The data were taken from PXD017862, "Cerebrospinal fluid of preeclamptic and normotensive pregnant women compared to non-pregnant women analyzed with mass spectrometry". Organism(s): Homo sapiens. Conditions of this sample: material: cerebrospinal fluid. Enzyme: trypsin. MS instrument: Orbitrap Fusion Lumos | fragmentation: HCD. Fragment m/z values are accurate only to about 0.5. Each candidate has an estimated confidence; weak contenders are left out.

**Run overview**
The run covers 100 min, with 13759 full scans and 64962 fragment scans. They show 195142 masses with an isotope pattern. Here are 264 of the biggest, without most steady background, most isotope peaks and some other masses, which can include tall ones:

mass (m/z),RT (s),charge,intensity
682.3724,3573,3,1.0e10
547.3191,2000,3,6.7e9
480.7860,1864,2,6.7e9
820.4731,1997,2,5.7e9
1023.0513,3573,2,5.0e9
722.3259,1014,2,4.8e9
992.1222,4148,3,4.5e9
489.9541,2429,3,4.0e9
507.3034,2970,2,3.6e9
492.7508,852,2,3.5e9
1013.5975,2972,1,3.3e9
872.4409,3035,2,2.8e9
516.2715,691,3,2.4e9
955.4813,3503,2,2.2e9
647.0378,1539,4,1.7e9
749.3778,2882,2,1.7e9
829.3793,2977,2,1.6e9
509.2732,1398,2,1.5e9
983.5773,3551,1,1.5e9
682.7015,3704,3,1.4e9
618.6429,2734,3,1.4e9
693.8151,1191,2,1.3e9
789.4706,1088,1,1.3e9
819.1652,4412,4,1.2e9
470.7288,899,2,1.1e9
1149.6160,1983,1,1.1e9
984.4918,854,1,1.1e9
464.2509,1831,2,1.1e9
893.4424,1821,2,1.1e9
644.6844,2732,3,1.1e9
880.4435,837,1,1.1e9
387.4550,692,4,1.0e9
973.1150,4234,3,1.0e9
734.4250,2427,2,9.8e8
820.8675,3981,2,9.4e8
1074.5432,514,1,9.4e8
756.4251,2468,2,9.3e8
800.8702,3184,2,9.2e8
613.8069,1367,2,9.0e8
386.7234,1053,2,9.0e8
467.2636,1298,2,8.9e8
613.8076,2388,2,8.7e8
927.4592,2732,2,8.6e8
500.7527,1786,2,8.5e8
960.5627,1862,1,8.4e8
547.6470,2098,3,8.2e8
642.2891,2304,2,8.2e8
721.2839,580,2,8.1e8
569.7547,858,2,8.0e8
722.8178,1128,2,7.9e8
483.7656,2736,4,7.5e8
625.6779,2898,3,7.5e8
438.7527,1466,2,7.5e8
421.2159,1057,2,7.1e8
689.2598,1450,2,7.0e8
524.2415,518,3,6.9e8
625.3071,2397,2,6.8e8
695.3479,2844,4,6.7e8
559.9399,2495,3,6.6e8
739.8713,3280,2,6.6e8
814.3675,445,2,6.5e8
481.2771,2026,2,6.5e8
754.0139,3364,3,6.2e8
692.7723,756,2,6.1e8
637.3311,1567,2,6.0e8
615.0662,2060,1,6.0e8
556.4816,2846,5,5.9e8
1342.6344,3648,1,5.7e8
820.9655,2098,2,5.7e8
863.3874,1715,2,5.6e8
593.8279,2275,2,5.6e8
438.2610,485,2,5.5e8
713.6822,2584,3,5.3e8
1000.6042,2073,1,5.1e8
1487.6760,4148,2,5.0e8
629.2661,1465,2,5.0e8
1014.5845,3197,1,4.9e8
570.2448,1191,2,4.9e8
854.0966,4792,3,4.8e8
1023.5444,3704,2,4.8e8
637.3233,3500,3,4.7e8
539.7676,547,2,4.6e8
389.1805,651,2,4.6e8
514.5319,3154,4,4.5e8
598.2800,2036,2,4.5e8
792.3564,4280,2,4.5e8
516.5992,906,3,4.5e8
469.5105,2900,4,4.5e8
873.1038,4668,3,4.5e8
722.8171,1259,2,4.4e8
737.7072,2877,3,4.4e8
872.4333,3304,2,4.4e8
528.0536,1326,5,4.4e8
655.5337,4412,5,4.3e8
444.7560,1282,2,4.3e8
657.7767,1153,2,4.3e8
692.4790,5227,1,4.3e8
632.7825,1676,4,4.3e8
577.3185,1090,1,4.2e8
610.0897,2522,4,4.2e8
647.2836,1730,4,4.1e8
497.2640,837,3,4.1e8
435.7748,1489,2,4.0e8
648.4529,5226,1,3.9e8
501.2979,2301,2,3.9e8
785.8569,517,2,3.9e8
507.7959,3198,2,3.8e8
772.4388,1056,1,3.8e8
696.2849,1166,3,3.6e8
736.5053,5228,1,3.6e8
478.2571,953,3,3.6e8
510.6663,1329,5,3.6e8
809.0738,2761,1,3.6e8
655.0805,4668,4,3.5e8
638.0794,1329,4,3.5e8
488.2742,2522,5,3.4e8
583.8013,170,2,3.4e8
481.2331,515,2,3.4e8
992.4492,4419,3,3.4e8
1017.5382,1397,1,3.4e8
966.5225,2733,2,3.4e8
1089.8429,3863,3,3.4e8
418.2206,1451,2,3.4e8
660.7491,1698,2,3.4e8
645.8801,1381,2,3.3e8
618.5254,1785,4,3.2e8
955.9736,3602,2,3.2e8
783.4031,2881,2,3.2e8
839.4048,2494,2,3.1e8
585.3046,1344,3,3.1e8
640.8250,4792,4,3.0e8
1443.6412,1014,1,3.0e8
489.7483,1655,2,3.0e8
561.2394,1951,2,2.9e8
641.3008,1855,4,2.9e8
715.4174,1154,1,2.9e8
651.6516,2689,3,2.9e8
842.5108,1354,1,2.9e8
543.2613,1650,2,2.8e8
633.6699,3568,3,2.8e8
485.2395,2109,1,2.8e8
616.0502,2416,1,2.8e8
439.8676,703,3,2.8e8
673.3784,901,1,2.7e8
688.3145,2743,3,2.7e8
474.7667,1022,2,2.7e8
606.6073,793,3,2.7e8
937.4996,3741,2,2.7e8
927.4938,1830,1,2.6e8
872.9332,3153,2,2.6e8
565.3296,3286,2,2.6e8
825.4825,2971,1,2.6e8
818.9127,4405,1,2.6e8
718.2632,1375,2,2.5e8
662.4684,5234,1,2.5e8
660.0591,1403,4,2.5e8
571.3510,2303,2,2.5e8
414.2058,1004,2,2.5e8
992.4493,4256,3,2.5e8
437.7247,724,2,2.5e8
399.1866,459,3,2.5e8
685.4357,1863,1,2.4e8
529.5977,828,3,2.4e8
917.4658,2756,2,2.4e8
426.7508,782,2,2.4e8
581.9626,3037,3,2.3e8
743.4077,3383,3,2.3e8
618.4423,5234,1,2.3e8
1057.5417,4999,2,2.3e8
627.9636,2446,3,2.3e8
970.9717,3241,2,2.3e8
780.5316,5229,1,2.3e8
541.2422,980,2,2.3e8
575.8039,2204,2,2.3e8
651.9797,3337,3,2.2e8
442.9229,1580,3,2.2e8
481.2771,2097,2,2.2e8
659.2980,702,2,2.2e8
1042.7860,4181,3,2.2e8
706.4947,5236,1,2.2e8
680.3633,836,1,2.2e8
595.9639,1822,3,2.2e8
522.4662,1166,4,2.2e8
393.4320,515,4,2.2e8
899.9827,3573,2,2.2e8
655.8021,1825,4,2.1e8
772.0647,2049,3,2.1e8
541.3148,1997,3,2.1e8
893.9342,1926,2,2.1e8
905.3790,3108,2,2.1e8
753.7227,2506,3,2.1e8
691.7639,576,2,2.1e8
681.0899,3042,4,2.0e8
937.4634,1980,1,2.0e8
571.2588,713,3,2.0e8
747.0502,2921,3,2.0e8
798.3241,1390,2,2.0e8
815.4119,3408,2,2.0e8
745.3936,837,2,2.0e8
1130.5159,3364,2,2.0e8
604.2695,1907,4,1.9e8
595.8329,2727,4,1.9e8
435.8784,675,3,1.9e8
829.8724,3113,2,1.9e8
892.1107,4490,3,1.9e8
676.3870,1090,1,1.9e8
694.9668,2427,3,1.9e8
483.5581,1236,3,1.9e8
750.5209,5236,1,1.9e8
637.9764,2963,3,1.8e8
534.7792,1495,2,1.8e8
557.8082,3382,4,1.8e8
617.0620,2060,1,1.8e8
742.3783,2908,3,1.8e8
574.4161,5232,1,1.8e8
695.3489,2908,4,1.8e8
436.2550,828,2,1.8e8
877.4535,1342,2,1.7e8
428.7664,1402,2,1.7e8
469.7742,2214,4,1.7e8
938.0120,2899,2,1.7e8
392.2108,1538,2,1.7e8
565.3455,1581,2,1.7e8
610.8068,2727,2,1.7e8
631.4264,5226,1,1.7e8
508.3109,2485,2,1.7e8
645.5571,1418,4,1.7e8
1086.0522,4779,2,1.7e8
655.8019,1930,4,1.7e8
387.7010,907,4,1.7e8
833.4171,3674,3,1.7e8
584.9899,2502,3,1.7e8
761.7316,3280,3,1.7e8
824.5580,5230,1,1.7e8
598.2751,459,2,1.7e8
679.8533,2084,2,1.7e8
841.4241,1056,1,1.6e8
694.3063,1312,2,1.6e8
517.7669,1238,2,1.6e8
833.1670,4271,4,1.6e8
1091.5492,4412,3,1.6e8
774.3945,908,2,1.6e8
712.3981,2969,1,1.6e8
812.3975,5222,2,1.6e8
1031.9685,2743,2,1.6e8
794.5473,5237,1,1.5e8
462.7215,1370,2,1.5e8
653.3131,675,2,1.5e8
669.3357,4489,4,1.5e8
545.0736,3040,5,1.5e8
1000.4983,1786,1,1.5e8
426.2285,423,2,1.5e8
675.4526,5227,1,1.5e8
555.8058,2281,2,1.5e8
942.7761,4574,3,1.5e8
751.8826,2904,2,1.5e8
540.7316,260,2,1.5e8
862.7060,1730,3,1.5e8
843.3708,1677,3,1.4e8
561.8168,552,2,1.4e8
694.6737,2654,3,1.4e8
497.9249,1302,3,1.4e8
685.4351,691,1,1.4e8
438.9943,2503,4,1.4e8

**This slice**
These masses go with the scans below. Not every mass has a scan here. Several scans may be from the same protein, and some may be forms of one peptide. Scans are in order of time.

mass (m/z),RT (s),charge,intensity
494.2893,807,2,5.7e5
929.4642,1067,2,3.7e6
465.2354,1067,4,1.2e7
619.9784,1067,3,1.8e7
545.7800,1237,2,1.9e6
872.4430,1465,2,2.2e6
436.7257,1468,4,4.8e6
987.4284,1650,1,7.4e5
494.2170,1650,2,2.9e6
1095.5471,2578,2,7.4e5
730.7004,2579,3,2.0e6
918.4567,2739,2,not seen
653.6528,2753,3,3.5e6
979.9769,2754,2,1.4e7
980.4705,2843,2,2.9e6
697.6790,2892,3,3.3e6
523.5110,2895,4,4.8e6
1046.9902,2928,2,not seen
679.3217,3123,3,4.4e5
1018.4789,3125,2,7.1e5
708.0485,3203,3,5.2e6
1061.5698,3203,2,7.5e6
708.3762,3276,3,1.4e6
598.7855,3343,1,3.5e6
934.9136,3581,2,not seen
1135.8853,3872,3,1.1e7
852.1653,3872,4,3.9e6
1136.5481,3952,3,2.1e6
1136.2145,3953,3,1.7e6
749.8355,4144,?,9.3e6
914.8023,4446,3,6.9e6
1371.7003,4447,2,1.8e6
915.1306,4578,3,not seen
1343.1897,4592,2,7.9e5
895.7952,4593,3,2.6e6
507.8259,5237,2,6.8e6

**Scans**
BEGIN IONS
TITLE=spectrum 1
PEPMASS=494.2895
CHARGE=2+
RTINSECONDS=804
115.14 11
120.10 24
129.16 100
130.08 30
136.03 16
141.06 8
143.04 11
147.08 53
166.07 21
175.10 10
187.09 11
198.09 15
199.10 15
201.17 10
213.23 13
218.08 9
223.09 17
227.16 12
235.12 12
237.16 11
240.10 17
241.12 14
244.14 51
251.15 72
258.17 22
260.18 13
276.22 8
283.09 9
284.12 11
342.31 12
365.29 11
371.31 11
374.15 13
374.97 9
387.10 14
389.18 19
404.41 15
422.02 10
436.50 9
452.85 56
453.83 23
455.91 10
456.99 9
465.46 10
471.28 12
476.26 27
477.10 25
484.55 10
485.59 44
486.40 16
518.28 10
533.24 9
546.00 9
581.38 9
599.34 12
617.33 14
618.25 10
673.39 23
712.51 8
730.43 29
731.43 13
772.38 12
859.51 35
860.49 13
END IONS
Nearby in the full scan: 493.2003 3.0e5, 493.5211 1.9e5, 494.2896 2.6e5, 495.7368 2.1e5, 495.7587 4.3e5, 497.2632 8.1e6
Proposed sequence: KQ[Deamidated]LVEIEK, 99%
Protein: Haptoglobin (HP, P00738) (or a close relative)
Peak annotations: y1 147.08, y2 276.22, y3 389.18, y4 518.28, y5 617.33, y6 730.43, y7 859.51, b2 258.17, b3 371.31, b5 599.34, b6 712.51, y1-H2O 129.16, b2-H2O 240.10, b5-H2O 581.38, precursor-H2O²⁺ 485.59, y6+i 731.43, y7+i 860.49

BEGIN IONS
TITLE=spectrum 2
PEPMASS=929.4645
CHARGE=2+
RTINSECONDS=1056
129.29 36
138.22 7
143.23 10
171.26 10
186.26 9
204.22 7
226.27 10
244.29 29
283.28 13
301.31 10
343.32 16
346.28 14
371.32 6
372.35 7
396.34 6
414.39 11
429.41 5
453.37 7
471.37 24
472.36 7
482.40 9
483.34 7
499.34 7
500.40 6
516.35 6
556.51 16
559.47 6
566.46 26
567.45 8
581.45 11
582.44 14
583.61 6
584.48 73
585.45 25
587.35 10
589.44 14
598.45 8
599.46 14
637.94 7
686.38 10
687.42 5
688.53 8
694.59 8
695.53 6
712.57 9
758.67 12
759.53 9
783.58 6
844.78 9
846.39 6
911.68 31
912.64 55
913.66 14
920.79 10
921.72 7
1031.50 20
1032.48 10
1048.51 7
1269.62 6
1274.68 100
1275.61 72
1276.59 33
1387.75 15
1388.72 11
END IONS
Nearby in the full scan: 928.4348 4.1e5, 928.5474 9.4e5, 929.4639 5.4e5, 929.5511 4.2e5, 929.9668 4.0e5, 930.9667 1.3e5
Proposed sequence: AVGDKLPEC[Carbamidomethyl]EAVC[Carbamidomethyl]GKPK, 99%
Protein: Haptoglobin (HP, P00738) (or a close relative)
Peak annotations: y2 244.29, y3 372.35, y4 429.41, y5 589.44, y6 688.53, y7 759.53, y9 1048.51, y11 1274.68, y11²⁺ 637.94, y12 1387.75, y12²⁺ 694.59, y13²⁺ 758.67, y15²⁺ 844.78, b2 171.26, b4 343.32, b5 471.37, b6 584.48, b12 1269.62, y1-H2O 129.29, y2-H2O 226.27, y9-NH3 1031.50, b5-H2O 453.37, b6-H2O 566.46, a2 143.23, a6 556.51, precursor-H2O²⁺ 920.79, b5+i 472.36, b6+i 585.45, y9-NH3+i 1032.48, y11+i 1275.61, y12+i 1388.72

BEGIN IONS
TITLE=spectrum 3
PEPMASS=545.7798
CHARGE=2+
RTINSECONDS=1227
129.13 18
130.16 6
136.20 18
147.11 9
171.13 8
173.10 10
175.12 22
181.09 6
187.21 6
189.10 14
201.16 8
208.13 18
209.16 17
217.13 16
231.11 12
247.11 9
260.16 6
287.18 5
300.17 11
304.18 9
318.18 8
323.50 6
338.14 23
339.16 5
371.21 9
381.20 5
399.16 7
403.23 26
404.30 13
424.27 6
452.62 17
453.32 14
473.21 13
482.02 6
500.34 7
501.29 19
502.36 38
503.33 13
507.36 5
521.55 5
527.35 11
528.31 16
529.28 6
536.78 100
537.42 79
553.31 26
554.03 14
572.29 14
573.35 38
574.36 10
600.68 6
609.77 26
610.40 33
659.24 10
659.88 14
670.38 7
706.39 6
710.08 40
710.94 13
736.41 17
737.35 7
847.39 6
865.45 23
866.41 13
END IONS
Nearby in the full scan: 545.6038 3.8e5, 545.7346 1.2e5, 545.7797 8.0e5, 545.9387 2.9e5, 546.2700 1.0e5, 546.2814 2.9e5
Proposed sequence: QPEYAVVQ[Deamidated]R, 99%
Protein: Neuronal cell adhesion molecule (NRCAM, Q92823)
Peak annotations: y1 175.12, y2 304.18, y3 403.23, y4 502.36, y5 573.35, y6 736.41, y7 865.45, y7-H2O 847.39, y7-H2O²⁺ 424.27, b2-H2O 208.13, b3-NH3 338.14, b4-H2O 500.34, b4-NH3 501.29, b5-NH3 572.29, b6-H2O 670.38, precursor-H2O²⁺ 536.78, imm. Y 136.20, y4+i 503.33, y5+i 574.36, y6+i 737.35, y7+i 866.41

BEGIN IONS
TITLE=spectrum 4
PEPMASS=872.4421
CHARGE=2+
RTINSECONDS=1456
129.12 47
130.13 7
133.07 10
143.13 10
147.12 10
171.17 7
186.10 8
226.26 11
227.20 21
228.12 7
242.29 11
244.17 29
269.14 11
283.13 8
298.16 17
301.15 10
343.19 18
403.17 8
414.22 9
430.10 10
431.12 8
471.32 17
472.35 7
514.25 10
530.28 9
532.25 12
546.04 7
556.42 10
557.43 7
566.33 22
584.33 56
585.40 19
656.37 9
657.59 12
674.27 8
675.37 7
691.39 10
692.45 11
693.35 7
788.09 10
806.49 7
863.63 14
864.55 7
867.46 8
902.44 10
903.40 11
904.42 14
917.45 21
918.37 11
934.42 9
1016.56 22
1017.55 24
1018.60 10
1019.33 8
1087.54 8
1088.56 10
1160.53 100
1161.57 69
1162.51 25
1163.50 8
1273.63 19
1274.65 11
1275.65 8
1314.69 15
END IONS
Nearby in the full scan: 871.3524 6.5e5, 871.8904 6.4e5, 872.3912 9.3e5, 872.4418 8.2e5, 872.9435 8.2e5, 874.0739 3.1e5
Compared with scan 2, the neutral mass is about 114.04 Da lighter. The peaks in common include scan 2's b2, b4, b5, b6 and y2. Shifted by that mass: scan 2's y9 to 934.42, y11 to 1160.53, y12 to 1273.63.
Proposed sequence: AVGDKLPECEAVCGKPK, 99%
Protein: Haptoglobin (HP, P00738) (or a close relative)
Peak annotations: y1 147.12, y2 244.17, y5 532.25, y9 934.42, y11 1160.53, y12 1273.63, b2 171.17, b3 228.12, b4 343.19, b5 471.32, b6 584.33, y1-H2O 129.12, y2-H2O 226.26, y2-NH3 227.20, y5-H2O 514.25, y9-NH3 917.45, b6-H2O 566.33, a2 143.13, a6 556.42, precursor-H2O²⁺ 863.63, b6+i 585.40, y9-NH3+i 918.37, y11+i 1161.57, y12+i 1274.65

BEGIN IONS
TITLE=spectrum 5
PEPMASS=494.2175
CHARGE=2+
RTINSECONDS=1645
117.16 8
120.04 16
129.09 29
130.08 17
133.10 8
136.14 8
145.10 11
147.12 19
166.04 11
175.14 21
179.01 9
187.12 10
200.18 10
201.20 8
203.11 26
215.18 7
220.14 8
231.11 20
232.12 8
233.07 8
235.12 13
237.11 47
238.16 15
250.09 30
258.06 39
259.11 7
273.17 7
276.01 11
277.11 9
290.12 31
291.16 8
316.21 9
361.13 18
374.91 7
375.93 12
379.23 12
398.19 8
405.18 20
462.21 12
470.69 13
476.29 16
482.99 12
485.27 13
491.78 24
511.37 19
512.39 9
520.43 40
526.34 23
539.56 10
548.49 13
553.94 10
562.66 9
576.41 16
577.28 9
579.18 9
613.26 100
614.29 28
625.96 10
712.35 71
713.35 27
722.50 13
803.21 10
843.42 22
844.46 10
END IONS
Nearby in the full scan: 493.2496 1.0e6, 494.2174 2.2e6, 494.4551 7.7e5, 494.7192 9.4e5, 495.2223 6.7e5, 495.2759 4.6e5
Proposed sequence: GSMVSFECK, 99%
Protein: Neuronal cell adhesion molecule (NRCAM, Q92823)
Peak annotations: y1 147.12, y2 250.09, y3 379.23, y4 526.34, y5 613.26, y6 712.35, y7 843.42, b2 145.10, b3 276.01, b5 462.21, y1-H2O 129.09, y3-H2O 361.13, b3-H2O 258.06, a2 117.16, precursor-H2O²⁺ 485.27, imm. F 120.04, y5+i 614.29, y6+i 713.35, y7+i 844.46

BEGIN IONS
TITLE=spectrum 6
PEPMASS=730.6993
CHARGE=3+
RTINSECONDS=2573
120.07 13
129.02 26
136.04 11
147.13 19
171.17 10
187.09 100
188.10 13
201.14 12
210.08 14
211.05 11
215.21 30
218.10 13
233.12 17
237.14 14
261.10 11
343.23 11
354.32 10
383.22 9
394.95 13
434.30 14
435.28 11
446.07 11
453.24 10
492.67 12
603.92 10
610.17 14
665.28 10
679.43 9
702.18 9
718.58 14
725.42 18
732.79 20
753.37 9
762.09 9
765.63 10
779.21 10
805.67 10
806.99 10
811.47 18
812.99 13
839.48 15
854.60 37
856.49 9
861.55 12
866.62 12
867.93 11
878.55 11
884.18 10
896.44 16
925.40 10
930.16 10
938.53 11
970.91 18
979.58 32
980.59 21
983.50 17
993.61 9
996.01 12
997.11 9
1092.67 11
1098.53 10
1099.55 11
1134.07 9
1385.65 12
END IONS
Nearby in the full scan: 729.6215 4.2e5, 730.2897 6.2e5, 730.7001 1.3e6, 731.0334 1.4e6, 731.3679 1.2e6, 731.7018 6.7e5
Proposed sequence: TLQIIHVSEADSGNYQCIAK, 99%
Protein: Neuronal cell adhesion molecule (NRCAM, Q92823)
Peak annotations: y1 147.13, y2 218.10, y4 434.30, y6 725.42, y7 839.48, y8 896.44, y9 983.50, y10 1098.53, y13 1385.65, y15²⁺ 811.47, y16²⁺ 867.93, b2 215.21, b3 343.23, b10 1092.67, y2-NH3 201.14, y18-H2O²⁺ 979.58, a2 187.09, a9 993.61, imm. Y 136.04

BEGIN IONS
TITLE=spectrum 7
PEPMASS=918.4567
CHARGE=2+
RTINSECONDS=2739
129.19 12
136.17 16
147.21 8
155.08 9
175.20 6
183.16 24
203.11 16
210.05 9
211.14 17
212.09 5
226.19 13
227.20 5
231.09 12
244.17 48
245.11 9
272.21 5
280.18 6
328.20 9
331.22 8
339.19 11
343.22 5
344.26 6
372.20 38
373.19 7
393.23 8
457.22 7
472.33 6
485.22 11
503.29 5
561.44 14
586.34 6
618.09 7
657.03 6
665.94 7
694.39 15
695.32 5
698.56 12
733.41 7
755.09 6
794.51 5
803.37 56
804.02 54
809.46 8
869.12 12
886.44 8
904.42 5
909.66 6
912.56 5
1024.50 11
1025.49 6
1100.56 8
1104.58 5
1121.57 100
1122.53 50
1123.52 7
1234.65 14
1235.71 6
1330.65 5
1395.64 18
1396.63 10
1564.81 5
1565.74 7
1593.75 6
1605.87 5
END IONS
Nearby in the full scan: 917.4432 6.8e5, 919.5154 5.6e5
Proposed sequence: none found

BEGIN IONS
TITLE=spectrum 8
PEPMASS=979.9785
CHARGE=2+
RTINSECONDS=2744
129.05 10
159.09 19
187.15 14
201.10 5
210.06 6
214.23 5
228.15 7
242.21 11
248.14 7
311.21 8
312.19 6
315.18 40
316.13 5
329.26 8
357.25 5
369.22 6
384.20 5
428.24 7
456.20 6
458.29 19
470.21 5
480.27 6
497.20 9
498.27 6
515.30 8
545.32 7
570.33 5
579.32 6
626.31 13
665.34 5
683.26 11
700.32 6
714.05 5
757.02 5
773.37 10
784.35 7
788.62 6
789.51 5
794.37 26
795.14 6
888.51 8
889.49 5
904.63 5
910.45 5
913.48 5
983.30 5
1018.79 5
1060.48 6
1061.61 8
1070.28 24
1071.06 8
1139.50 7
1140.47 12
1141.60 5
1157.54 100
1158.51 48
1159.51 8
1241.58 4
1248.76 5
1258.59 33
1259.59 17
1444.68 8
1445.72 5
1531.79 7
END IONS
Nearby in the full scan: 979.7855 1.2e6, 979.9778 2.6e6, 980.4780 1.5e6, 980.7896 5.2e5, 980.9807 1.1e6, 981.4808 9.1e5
Proposed sequence: SVQLSWTPGDDNNSPITK, 99%
Protein: Neuronal cell adhesion molecule (NRCAM, Q92823)
Peak annotations: y2 248.14, y4 458.29, y5 545.32, y7 773.37, y8 888.51, y10 1060.48, y11 1157.54, y11²⁺ 579.32, y12 1258.59, y13 1444.68, y14 1531.79, b2 187.15, b3 315.18, b4 428.24, b5 515.30, y1-H2O 129.05, y11-H2O 1139.50, y11-NH3 1140.47, y12-NH3 1241.58, b5-H2O 497.20, b6-H2O 683.26, b7-H2O 784.35, y8+i 889.49, y11-NH3+i 1141.60, y11+i 1158.51, y12+i 1259.59, y13+i 1445.72

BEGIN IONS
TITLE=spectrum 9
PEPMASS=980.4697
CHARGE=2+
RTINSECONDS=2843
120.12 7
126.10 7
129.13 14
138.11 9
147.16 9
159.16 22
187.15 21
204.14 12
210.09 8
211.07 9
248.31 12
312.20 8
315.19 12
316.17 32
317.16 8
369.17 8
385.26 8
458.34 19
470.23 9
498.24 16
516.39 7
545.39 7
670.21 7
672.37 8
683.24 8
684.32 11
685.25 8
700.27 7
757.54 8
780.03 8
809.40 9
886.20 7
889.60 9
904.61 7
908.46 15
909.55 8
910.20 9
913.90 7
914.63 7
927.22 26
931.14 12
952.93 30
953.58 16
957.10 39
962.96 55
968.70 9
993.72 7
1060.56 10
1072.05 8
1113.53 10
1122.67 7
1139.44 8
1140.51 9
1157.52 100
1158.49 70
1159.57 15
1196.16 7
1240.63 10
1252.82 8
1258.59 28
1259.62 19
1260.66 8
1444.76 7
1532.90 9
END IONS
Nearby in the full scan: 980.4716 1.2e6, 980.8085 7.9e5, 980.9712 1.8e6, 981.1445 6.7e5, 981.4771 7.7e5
Compared with scan 8, this peptide measures about 0.98 Da heavier. The peaks in common include that scan's b2, y2, y4, y5, y10, y11, y12 and y13.
Proposed sequence: SVQ[Deamidated]LSWTPGDDNNSPITK, 95%
Protein: Neuronal cell adhesion molecule (NRCAM, Q92823)
Peak annotations: y1 147.16, y2 248.31, y4 458.34, y5 545.39, y10 1060.56, y11 1157.52, y12 1258.59, y13 1444.76, b2 187.15, b3 316.17, b5 516.39, y1-H2O 129.13, y11-NH3 1140.51, y12-H2O 1240.63, y14-H2O²⁺ 757.54, b5-H2O 498.24, b6-H2O 684.32, y11+i 1158.49, y12+i 1259.62

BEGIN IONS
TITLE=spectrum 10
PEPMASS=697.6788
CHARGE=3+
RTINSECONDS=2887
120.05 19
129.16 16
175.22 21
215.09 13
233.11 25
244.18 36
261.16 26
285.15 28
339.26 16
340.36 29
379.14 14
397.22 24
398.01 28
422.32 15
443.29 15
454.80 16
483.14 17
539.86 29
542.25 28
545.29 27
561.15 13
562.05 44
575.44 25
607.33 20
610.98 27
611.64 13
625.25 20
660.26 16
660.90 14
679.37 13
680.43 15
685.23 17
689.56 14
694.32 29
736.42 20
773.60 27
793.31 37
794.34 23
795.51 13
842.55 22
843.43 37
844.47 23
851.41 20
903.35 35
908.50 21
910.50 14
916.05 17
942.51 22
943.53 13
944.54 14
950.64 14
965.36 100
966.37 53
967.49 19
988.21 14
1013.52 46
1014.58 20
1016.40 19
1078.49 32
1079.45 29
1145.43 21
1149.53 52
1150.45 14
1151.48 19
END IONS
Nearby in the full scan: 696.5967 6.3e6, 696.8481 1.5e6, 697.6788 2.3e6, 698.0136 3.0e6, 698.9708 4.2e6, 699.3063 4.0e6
Proposed sequence: IFFHLNAVALGDGGHYTCR, 99%
Protein: Alpha-1B-glycoprotein (A1BG, P04217)
Peak annotations: y1 175.22, y3 379.14, y4 542.25, y5 679.37, y5²⁺ 340.36, y6 736.42, y7 793.31, y7²⁺ 397.22, y8 908.50, y8²⁺ 454.80, y9 965.36, y9²⁺ 483.14, y10 1078.49, y10²⁺ 539.86, y11 1149.53, y11²⁺ 575.44, y12²⁺ 625.25, y16²⁺ 842.55, y16³⁺ 562.05, y17²⁺ 916.05, b2 261.16, b4 545.29, b7 843.43, b7²⁺ 422.32, b8 942.51, b9 1013.52, a2 233.11, y13²⁺ or y18³⁺ 660.26, imm. F 120.05, y7+i 794.34, b7+i 844.47, b8+i 943.53, y9+i 966.37, b9+i 1014.58, y11+i 1150.45

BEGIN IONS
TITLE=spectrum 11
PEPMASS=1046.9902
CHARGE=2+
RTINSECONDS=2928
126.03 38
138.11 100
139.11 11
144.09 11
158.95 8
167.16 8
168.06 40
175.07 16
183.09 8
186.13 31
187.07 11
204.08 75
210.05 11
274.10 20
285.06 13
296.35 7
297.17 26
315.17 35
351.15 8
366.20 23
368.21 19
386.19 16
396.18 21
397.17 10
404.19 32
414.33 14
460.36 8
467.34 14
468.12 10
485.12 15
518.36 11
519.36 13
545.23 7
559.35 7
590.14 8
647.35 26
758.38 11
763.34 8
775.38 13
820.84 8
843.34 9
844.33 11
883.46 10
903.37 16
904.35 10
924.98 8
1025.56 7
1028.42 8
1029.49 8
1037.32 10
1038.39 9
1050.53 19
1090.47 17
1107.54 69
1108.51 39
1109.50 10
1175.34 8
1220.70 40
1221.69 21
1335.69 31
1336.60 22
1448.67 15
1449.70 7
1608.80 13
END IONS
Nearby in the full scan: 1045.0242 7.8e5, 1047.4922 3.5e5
Proposed sequence: EANVAC[Carbamidomethyl]LDLGFQQGADTQR, 99%
Protein: Complement factor I (CFI, P05156)
Peak annotations: y1 175.07, y3 404.19, y4 519.36, y5 590.14, y6 647.35, y7 775.38, y8 903.37, y9 1050.53, y10 1107.54, y11 1220.70, y12 1335.69, y13 1448.67, y14 1608.80, b3 315.17, b4 414.33, b5 485.12, b7 758.38, y10-NH3 1090.47, y10-H2O²⁺ 545.23, b2-H2O 183.09, b3-H2O 297.17, b4-H2O 396.18, b5-H2O 467.34, b10-H2O 1025.56, a4 or y3-H2O 386.19, y8+i 904.35, y10+i 1108.51, y11+i 1221.69, y12+i 1336.60, y13+i 1449.70

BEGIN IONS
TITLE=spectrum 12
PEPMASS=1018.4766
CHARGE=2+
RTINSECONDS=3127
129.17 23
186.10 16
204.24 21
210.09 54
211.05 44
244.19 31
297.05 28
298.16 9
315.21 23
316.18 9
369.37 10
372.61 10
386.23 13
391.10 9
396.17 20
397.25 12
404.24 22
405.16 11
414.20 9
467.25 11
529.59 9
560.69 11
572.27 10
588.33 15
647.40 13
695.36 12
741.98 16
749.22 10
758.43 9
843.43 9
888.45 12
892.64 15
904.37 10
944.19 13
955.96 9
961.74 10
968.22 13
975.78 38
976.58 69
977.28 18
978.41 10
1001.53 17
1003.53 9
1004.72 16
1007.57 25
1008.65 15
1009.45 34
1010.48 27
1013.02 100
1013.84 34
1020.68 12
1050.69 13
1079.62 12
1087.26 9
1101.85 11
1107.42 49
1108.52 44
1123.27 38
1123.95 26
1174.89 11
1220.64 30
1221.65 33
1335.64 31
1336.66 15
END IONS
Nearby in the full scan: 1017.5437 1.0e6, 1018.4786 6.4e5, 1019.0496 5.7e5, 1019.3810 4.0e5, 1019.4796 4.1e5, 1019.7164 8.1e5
Relative to scan 11, the neutral mass is about 57.03 Da lighter. The peaks in common include scan 11's b3, b4, y3, y6, y10, y11 and y12.
Proposed sequence: EANVACLDLGFQQGADTQR, 99%
Protein: Complement factor I (CFI, P05156)
Peak annotations: y3 404.24, y6 647.40, y10 1107.42, y11 1220.64, y12 1335.64, b3 315.21, b4 414.20, b6 588.33, y5-H2O 572.27, y7-NH3 758.43, b3-H2O 297.05, b4-H2O 396.17, b5-H2O 467.25, a4 or y3-H2O 386.23, precursor-H2O²⁺ 1009.45, y12+i 1336.66

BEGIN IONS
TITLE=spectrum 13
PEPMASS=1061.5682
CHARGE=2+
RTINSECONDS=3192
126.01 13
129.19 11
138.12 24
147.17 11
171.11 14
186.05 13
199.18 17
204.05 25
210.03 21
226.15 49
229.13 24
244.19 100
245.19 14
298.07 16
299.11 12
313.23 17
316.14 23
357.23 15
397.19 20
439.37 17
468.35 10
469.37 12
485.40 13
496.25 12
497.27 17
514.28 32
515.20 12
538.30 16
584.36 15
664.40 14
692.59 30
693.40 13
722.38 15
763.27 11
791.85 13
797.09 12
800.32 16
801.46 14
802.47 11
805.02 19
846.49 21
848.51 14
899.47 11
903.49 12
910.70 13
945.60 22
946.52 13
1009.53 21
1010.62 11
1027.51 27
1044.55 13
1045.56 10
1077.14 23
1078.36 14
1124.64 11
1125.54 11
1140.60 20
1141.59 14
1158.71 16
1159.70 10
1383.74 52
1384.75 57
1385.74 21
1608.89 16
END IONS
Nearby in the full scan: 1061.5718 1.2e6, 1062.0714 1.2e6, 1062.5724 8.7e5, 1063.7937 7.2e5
Proposed sequence: VVNNSPQPQNVVFDVQIPK, 99%
Protein: Inter-alpha-trypsin inhibitor heavy chain H2 (ITIH2, P19823)
Peak annotations: y1 147.17, y2 244.19, y3 357.23, y4 485.40, y5 584.36, y7 846.49, y8 945.60, y9 1044.55, y10 1158.71, y12 1383.74, y12²⁺ 692.59, y14 1608.89, y14²⁺ 805.02, y15²⁺ 848.51, b2 199.18, b3 313.23, b5 514.28, y1-H2O 129.19, y2-H2O 226.15, y4-NH3 468.35, b5-H2O 496.25, b5-NH3 497.27, b7-NH3 722.38, a2 171.11, b5+i 515.20, y9+i 1045.56, y10+i 1159.70

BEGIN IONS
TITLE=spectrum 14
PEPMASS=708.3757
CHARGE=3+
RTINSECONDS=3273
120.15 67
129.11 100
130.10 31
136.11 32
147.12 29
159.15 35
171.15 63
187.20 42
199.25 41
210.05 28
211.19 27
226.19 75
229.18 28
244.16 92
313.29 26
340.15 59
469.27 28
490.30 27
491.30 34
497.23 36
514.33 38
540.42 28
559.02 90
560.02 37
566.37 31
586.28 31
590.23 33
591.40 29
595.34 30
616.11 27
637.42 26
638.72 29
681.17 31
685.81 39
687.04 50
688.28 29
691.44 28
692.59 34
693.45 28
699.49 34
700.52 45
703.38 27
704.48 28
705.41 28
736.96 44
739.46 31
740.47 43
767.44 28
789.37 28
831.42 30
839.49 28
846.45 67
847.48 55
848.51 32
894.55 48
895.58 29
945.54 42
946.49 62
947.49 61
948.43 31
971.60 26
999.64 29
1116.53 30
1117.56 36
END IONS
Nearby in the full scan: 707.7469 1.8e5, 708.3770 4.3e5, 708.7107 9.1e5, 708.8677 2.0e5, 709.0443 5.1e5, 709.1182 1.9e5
Proposed sequence: VVNNSPQPQ[Deamidated]NVVFDVQIPK, 25%; alternatively VVNNSPQ[Deamidated]PQNVVFDVQIPK, 25%; alternatively VVNNSPQPQNVVFDVQ[Deamidated]IPK, 15%; alternatively VVNNSPQPQN[Deamidated]VVFDVQIPK, 15%; alternatively something unlisted, 20%
Protein: Inter-alpha-trypsin inhibitor heavy chain H2 (ITIH2, P19823)
Peak annotations under the best match: y1 147.12, y2 244.16, y6 699.49, y7 846.45, y8 945.54, b2 199.25, b3 313.29, b5 514.33, b7 739.46, b10²⁺ 540.42, b11²⁺ 590.23, y1-H2O 129.11, y2-H2O 226.19, y5-H2O 566.37, a2 171.15, imm. F 120.15

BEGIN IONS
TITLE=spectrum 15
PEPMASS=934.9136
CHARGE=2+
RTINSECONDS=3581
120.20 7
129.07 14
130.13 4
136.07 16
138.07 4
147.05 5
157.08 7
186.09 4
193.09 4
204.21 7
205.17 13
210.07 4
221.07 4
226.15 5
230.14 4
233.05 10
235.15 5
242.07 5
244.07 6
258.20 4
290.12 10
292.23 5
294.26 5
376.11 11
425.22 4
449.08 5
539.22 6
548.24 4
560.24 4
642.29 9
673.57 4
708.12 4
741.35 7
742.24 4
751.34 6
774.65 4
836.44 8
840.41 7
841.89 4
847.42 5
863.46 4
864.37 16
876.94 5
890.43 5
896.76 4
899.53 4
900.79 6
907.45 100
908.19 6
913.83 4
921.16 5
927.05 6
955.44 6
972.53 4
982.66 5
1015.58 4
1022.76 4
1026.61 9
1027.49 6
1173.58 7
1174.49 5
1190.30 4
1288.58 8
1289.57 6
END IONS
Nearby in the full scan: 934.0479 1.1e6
Proposed sequence: TMGYQDFADVVCYTQK, 99%
Protein: Complement factor I (CFI, P05156)
Peak annotations: y1 147.05, y3 376.11, y4 539.22, y5 642.29, y6 741.35, y7 840.41, y8 955.44, y9 1026.61, y10 1173.58, y11 1288.58, b2 233.05, b3 290.12, y1-H2O 129.07, y2-NH3 258.20, a2 205.17, a4 425.22, imm. F 120.20, imm. Y 136.07, y6+i 742.24, y9+i 1027.49, y10+i 1174.49, y11+i 1289.57

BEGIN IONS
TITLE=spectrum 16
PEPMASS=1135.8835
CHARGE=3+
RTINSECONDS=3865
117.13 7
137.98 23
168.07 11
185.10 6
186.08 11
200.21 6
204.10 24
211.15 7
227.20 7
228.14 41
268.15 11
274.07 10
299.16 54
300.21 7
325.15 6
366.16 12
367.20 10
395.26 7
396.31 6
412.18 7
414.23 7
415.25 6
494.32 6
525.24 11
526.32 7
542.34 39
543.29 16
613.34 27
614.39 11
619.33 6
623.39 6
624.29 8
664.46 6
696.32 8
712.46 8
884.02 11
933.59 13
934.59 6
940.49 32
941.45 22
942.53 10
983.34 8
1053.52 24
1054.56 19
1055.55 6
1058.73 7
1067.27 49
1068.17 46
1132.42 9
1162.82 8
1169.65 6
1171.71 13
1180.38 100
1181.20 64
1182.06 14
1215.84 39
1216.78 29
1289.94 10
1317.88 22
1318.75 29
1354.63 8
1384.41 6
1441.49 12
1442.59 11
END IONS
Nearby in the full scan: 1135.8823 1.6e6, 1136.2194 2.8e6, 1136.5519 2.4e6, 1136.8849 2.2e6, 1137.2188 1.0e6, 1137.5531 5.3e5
Proposed sequence: VQALNDMGFAPEPAVVMGHSGEDLPMVAPGNVR, 99%
Protein: Neuronal cell adhesion molecule (NRCAM, Q92823)
Peak annotations: y2 274.07, y5 542.34, y6 613.34, y7 712.46, y9 940.49, y10 1053.52, y13 1354.63, y17²⁺ 884.02, y18²⁺ 933.59, y21²⁺ 1067.27, y23²⁺ 1180.38, y24²⁺ 1215.84, y26²⁺ 1317.88, b2 228.14, b3 299.16, b4 412.18, b5 526.32, y5-NH3 525.24, b2-NH3 211.15, b4-NH3 395.26, b6-H2O 623.39, b6-NH3 624.29, a2 200.21, y19²⁺ or b19²⁺ 983.34, y5+i 543.29, y6+i 614.39, y9+i 941.45, y10+i 1054.56

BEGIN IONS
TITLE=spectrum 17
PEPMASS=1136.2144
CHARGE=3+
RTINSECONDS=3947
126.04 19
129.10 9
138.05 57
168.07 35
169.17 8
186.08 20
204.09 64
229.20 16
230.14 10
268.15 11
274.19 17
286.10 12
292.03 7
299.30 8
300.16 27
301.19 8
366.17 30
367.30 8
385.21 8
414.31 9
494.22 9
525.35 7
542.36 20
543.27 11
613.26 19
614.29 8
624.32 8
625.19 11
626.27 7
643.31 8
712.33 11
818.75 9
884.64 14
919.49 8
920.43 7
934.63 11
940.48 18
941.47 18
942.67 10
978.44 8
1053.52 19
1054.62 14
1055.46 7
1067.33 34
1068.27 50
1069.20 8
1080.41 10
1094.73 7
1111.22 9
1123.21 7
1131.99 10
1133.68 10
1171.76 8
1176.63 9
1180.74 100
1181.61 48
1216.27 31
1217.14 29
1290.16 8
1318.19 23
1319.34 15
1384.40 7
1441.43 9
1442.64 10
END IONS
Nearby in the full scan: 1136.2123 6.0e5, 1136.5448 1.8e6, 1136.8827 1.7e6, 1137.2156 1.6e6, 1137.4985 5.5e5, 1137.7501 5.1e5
Proposed sequence: none found

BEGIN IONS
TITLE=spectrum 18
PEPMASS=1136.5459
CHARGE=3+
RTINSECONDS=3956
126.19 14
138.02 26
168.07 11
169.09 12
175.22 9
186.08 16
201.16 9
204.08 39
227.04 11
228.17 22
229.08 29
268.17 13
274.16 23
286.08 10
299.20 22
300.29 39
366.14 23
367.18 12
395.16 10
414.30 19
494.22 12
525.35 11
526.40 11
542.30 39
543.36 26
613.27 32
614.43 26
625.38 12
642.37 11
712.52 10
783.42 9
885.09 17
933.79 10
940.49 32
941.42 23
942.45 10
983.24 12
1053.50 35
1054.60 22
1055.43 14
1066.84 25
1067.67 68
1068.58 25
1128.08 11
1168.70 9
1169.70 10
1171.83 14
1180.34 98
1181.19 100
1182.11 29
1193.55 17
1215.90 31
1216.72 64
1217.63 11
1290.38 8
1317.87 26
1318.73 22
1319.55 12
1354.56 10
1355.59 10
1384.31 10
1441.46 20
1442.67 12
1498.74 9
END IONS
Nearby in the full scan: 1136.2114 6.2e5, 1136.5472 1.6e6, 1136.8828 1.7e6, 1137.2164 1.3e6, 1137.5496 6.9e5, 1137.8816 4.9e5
Proposed sequence: VQ[Deamidated]ALNDMGFAPEPAVVMGHSGEDLPMVAPGNVR picked at isotope +1, 80%; alternatively something unlisted, 20%
Protein: Neuronal cell adhesion molecule (NRCAM, Q92823), if the peptide is right
Peak annotations: y1 175.22, y2 274.16, y5 542.30, y6 613.27, y7 712.52, y9 940.49, y10 1053.50, y18²⁺ 933.79, y23²⁺ 1180.34, y24²⁺ 1215.90, y26²⁺ 1317.87, b2 229.08, b3 300.29, b6 642.37, b4-H2O 395.16, a2 201.16, y19²⁺ or b19²⁺ 983.24, y11 or b23-H2O²⁺ 1168.70, y13 or b13-NH3 1354.56, y9+i 941.42, y10+i 1054.60

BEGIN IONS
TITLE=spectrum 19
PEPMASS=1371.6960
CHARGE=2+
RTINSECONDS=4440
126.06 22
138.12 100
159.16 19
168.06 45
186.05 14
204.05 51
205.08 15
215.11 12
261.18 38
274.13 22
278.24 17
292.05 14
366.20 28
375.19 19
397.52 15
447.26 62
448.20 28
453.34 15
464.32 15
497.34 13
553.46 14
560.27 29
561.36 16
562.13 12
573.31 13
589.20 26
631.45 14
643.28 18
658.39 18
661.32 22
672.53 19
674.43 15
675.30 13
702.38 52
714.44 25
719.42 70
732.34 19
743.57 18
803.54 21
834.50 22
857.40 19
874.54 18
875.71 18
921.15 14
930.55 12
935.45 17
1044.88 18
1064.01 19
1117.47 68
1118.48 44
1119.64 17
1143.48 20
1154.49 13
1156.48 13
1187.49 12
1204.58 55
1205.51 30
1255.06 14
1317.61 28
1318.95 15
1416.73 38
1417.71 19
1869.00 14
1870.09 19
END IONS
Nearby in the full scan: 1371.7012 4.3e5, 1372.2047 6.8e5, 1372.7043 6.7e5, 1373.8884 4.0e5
Proposed sequence: AAPYWITAPQNLVLSPGEDGTLIC[Carbamidomethyl]R, 99%
Protein: Neuronal cell adhesion molecule (NRCAM, Q92823)
Peak annotations: y3 448.20, y4 561.36, y6 719.42, y7 834.50, y10 1117.47, y11 1204.58, y12 1317.61, y13 1416.73, y17 1869.00, y17²⁺ 935.45, b5 589.20, b6 702.38, b7 803.54, b8 874.54, y11-NH3 1187.49, b2-NH3 126.06, b8-NH3 857.40, a4 375.19, a6 674.43, imm. W 159.16, y10+i 1118.48, y11+i 1205.51, y13+i 1417.71, y17+i 1870.09

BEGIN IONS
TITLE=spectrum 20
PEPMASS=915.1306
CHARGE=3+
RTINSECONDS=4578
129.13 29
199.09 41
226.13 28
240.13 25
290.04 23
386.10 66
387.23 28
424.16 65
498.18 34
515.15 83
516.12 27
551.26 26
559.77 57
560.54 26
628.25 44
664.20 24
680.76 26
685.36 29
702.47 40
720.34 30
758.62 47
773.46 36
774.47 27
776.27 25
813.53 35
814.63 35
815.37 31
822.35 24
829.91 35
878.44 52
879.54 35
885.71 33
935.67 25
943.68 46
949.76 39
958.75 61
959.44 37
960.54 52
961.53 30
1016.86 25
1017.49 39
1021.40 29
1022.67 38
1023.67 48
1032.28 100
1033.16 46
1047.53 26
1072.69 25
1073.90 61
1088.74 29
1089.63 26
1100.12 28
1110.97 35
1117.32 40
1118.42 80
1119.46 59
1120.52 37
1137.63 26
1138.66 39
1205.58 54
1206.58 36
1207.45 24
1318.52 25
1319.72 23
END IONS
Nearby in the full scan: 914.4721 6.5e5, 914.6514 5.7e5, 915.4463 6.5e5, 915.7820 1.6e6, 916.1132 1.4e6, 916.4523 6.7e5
Proposed sequence: unassigned

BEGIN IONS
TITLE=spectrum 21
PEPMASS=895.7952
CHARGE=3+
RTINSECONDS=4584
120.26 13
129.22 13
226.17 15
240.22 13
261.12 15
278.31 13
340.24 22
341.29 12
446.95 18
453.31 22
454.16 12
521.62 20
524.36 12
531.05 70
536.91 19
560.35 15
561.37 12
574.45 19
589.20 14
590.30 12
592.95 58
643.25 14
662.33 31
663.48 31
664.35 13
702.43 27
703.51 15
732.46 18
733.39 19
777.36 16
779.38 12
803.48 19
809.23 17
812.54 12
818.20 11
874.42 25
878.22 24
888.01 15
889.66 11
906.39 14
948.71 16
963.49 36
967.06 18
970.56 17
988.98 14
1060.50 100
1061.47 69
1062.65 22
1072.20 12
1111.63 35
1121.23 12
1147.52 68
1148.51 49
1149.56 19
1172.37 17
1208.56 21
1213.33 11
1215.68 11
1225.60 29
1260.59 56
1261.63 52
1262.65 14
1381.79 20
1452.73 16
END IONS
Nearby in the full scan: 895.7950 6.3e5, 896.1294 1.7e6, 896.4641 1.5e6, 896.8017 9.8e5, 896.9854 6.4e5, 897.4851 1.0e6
Relative to scan 19, the neutral mass is about 57.01 Da lighter. The peaks in common include scan 19's b5, b6, b7 and b8. Moved by the same mass: scan 19's y6 to 662.33, y7 to 777.36, y10 to 1060.50, y11 to 1147.52, y12 to 1260.59.
Proposed sequence: AAPYWITAPQNLVLSPGEDGTLICR, 99%
Protein: Neuronal cell adhesion molecule (NRCAM, Q92823)
Peak annotations: y6 662.33, y7 777.36, y8 906.39, y9 963.49, y10 1060.50, y10²⁺ 531.05, y11 1147.52, y11²⁺ 574.45, y12 1260.59, b3 240.22, b5 589.20, b6 702.43, b7 803.48, b8 874.42, b12²⁺ 663.48, y2-NH3 261.12, b6+i 703.51, y10+i 1061.47, y11+i 1148.51, y12+i 1261.63

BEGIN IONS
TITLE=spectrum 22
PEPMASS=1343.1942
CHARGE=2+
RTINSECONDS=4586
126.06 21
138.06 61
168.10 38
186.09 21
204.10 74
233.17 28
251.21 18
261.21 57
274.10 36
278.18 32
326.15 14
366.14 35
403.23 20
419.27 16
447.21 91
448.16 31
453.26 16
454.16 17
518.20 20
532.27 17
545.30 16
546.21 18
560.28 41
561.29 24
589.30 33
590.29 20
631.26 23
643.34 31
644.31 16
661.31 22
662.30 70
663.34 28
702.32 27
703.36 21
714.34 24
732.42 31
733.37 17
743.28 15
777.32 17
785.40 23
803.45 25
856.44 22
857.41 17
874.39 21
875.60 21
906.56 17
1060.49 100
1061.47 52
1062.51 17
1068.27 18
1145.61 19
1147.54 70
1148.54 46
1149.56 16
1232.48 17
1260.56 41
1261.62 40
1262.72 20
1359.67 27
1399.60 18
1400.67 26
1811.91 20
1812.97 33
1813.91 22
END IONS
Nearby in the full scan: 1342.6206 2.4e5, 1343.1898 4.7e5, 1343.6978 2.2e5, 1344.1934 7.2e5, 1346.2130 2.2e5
The same neutral mass as scan 21, at another charge and at about the same time. Recurring here: scan 21's b6, b7, b8, y6, y7, y10, y11 and y12.
Proposed sequence: AAPYWITAPQNLVLSPGEDGTLICR, 99%
Protein: Neuronal cell adhesion molecule (NRCAM, Q92823)
Peak annotations: y2 278.18, y6 662.30, y7 777.32, y10 1060.49, y11 1147.54, y12 1260.56, y12²⁺ 631.26, y13 1359.67, y17 1811.91, b4 403.23, b5 589.30, b6 702.32, b7 803.45, b8 874.39, b2-NH3 126.06, b7-H2O 785.40, b8-H2O 856.44, y8 or y17²⁺ 906.56, y6+i 663.34, y10+i 1061.47, y11+i 1148.54, y12+i 1261.62

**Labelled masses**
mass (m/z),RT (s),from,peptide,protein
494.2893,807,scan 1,KQ[Deamidated]LVEIEK,HP (or a close relative)
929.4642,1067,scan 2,AVGDKLPEC[Carbamidomethyl]EAVC[Carbamidomethyl]GKPK,HP (or a close relative)
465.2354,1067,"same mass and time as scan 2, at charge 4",AVGDKLPEC[Carbamidomethyl]EAVC[Carbamidomethyl]GKPK,HP (or a close relative)
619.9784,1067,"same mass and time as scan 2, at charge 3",AVGDKLPEC[Carbamidomethyl]EAVC[Carbamidomethyl]GKPK,HP (or a close relative)
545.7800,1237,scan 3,QPEYAVVQ[Deamidated]R,NRCAM
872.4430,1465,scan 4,AVGDKLPECEAVCGKPK,HP (or a close relative)
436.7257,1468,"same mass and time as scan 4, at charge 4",AVGDKLPECEAVCGKPK,HP (or a close relative)
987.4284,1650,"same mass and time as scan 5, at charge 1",GSMVSFECK,NRCAM
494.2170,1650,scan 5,GSMVSFECK,NRCAM
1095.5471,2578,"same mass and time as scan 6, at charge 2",TLQIIHVSEADSGNYQCIAK,NRCAM
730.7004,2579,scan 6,TLQIIHVSEADSGNYQCIAK,NRCAM
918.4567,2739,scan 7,unlabelled,-
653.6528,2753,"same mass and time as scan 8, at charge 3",SVQLSWTPGDDNNSPITK,NRCAM
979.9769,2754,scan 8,SVQLSWTPGDDNNSPITK,NRCAM
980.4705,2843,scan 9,SVQ[Deamidated]LSWTPGDDNNSPITK,NRCAM
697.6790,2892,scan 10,IFFHLNAVALGDGGHYTCR,A1BG
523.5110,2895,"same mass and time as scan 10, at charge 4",IFFHLNAVALGDGGHYTCR,A1BG
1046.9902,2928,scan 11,EANVAC[Carbamidomethyl]LDLGFQQGADTQR,CFI
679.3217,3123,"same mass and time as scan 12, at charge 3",EANVACLDLGFQQGADTQR,CFI
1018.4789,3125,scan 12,EANVACLDLGFQQGADTQR,CFI
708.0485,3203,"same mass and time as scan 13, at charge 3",VVNNSPQPQNVVFDVQIPK,ITIH2
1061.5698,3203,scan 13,VVNNSPQPQNVVFDVQIPK,ITIH2
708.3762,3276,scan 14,VVNNSPQPQ[Deamidated]NVVFDVQIPK (site uncertain),ITIH2
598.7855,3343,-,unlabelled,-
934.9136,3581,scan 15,TMGYQDFADVVCYTQK,CFI
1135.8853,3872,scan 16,VQALNDMGFAPEPAVVMGHSGEDLPMVAPGNVR,NRCAM
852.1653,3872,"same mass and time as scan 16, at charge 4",VQALNDMGFAPEPAVVMGHSGEDLPMVAPGNVR,NRCAM
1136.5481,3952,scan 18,VQ[Deamidated]ALNDMGFAPEPAVVMGHSGEDLPMVAPGNVR picked at isotope +1 (uncertain),"NRCAM, if the peptide is right"
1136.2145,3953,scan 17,unlabelled,-
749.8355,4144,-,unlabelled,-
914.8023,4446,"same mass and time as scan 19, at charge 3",AAPYWITAPQNLVLSPGEDGTLIC[Carbamidomethyl]R,NRCAM
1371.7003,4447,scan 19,AAPYWITAPQNLVLSPGEDGTLIC[Carbamidomethyl]R,NRCAM
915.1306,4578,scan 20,unlabelled,-
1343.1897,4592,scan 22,AAPYWITAPQNLVLSPGEDGTLICR,NRCAM
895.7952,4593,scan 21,AAPYWITAPQNLVLSPGEDGTLICR,NRCAM
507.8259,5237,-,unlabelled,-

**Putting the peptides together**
- Scans 1, 2 and 4: 2 peptides of Haptoglobin (HP, P00738). These scans cover residues 137-153 and 228-235 of its 406 residues. Each could also come from a close relative.
- Scans 3, 5, 6, 8, 9, 16, 19, 21 and 22: 6 peptides of Neuronal cell adhesion molecule (NRCAM, Q92823). These scans cover residues 324-343, 359-383, 551-568, 662-679 and 821-853 of its 1304 residues. Scan 18 may belong here too.
- Scans 11, 12 and 15: 2 peptides of Complement factor I (CFI, P05156). These scans cover residues 149-167 and 203-218 of its 583 residues.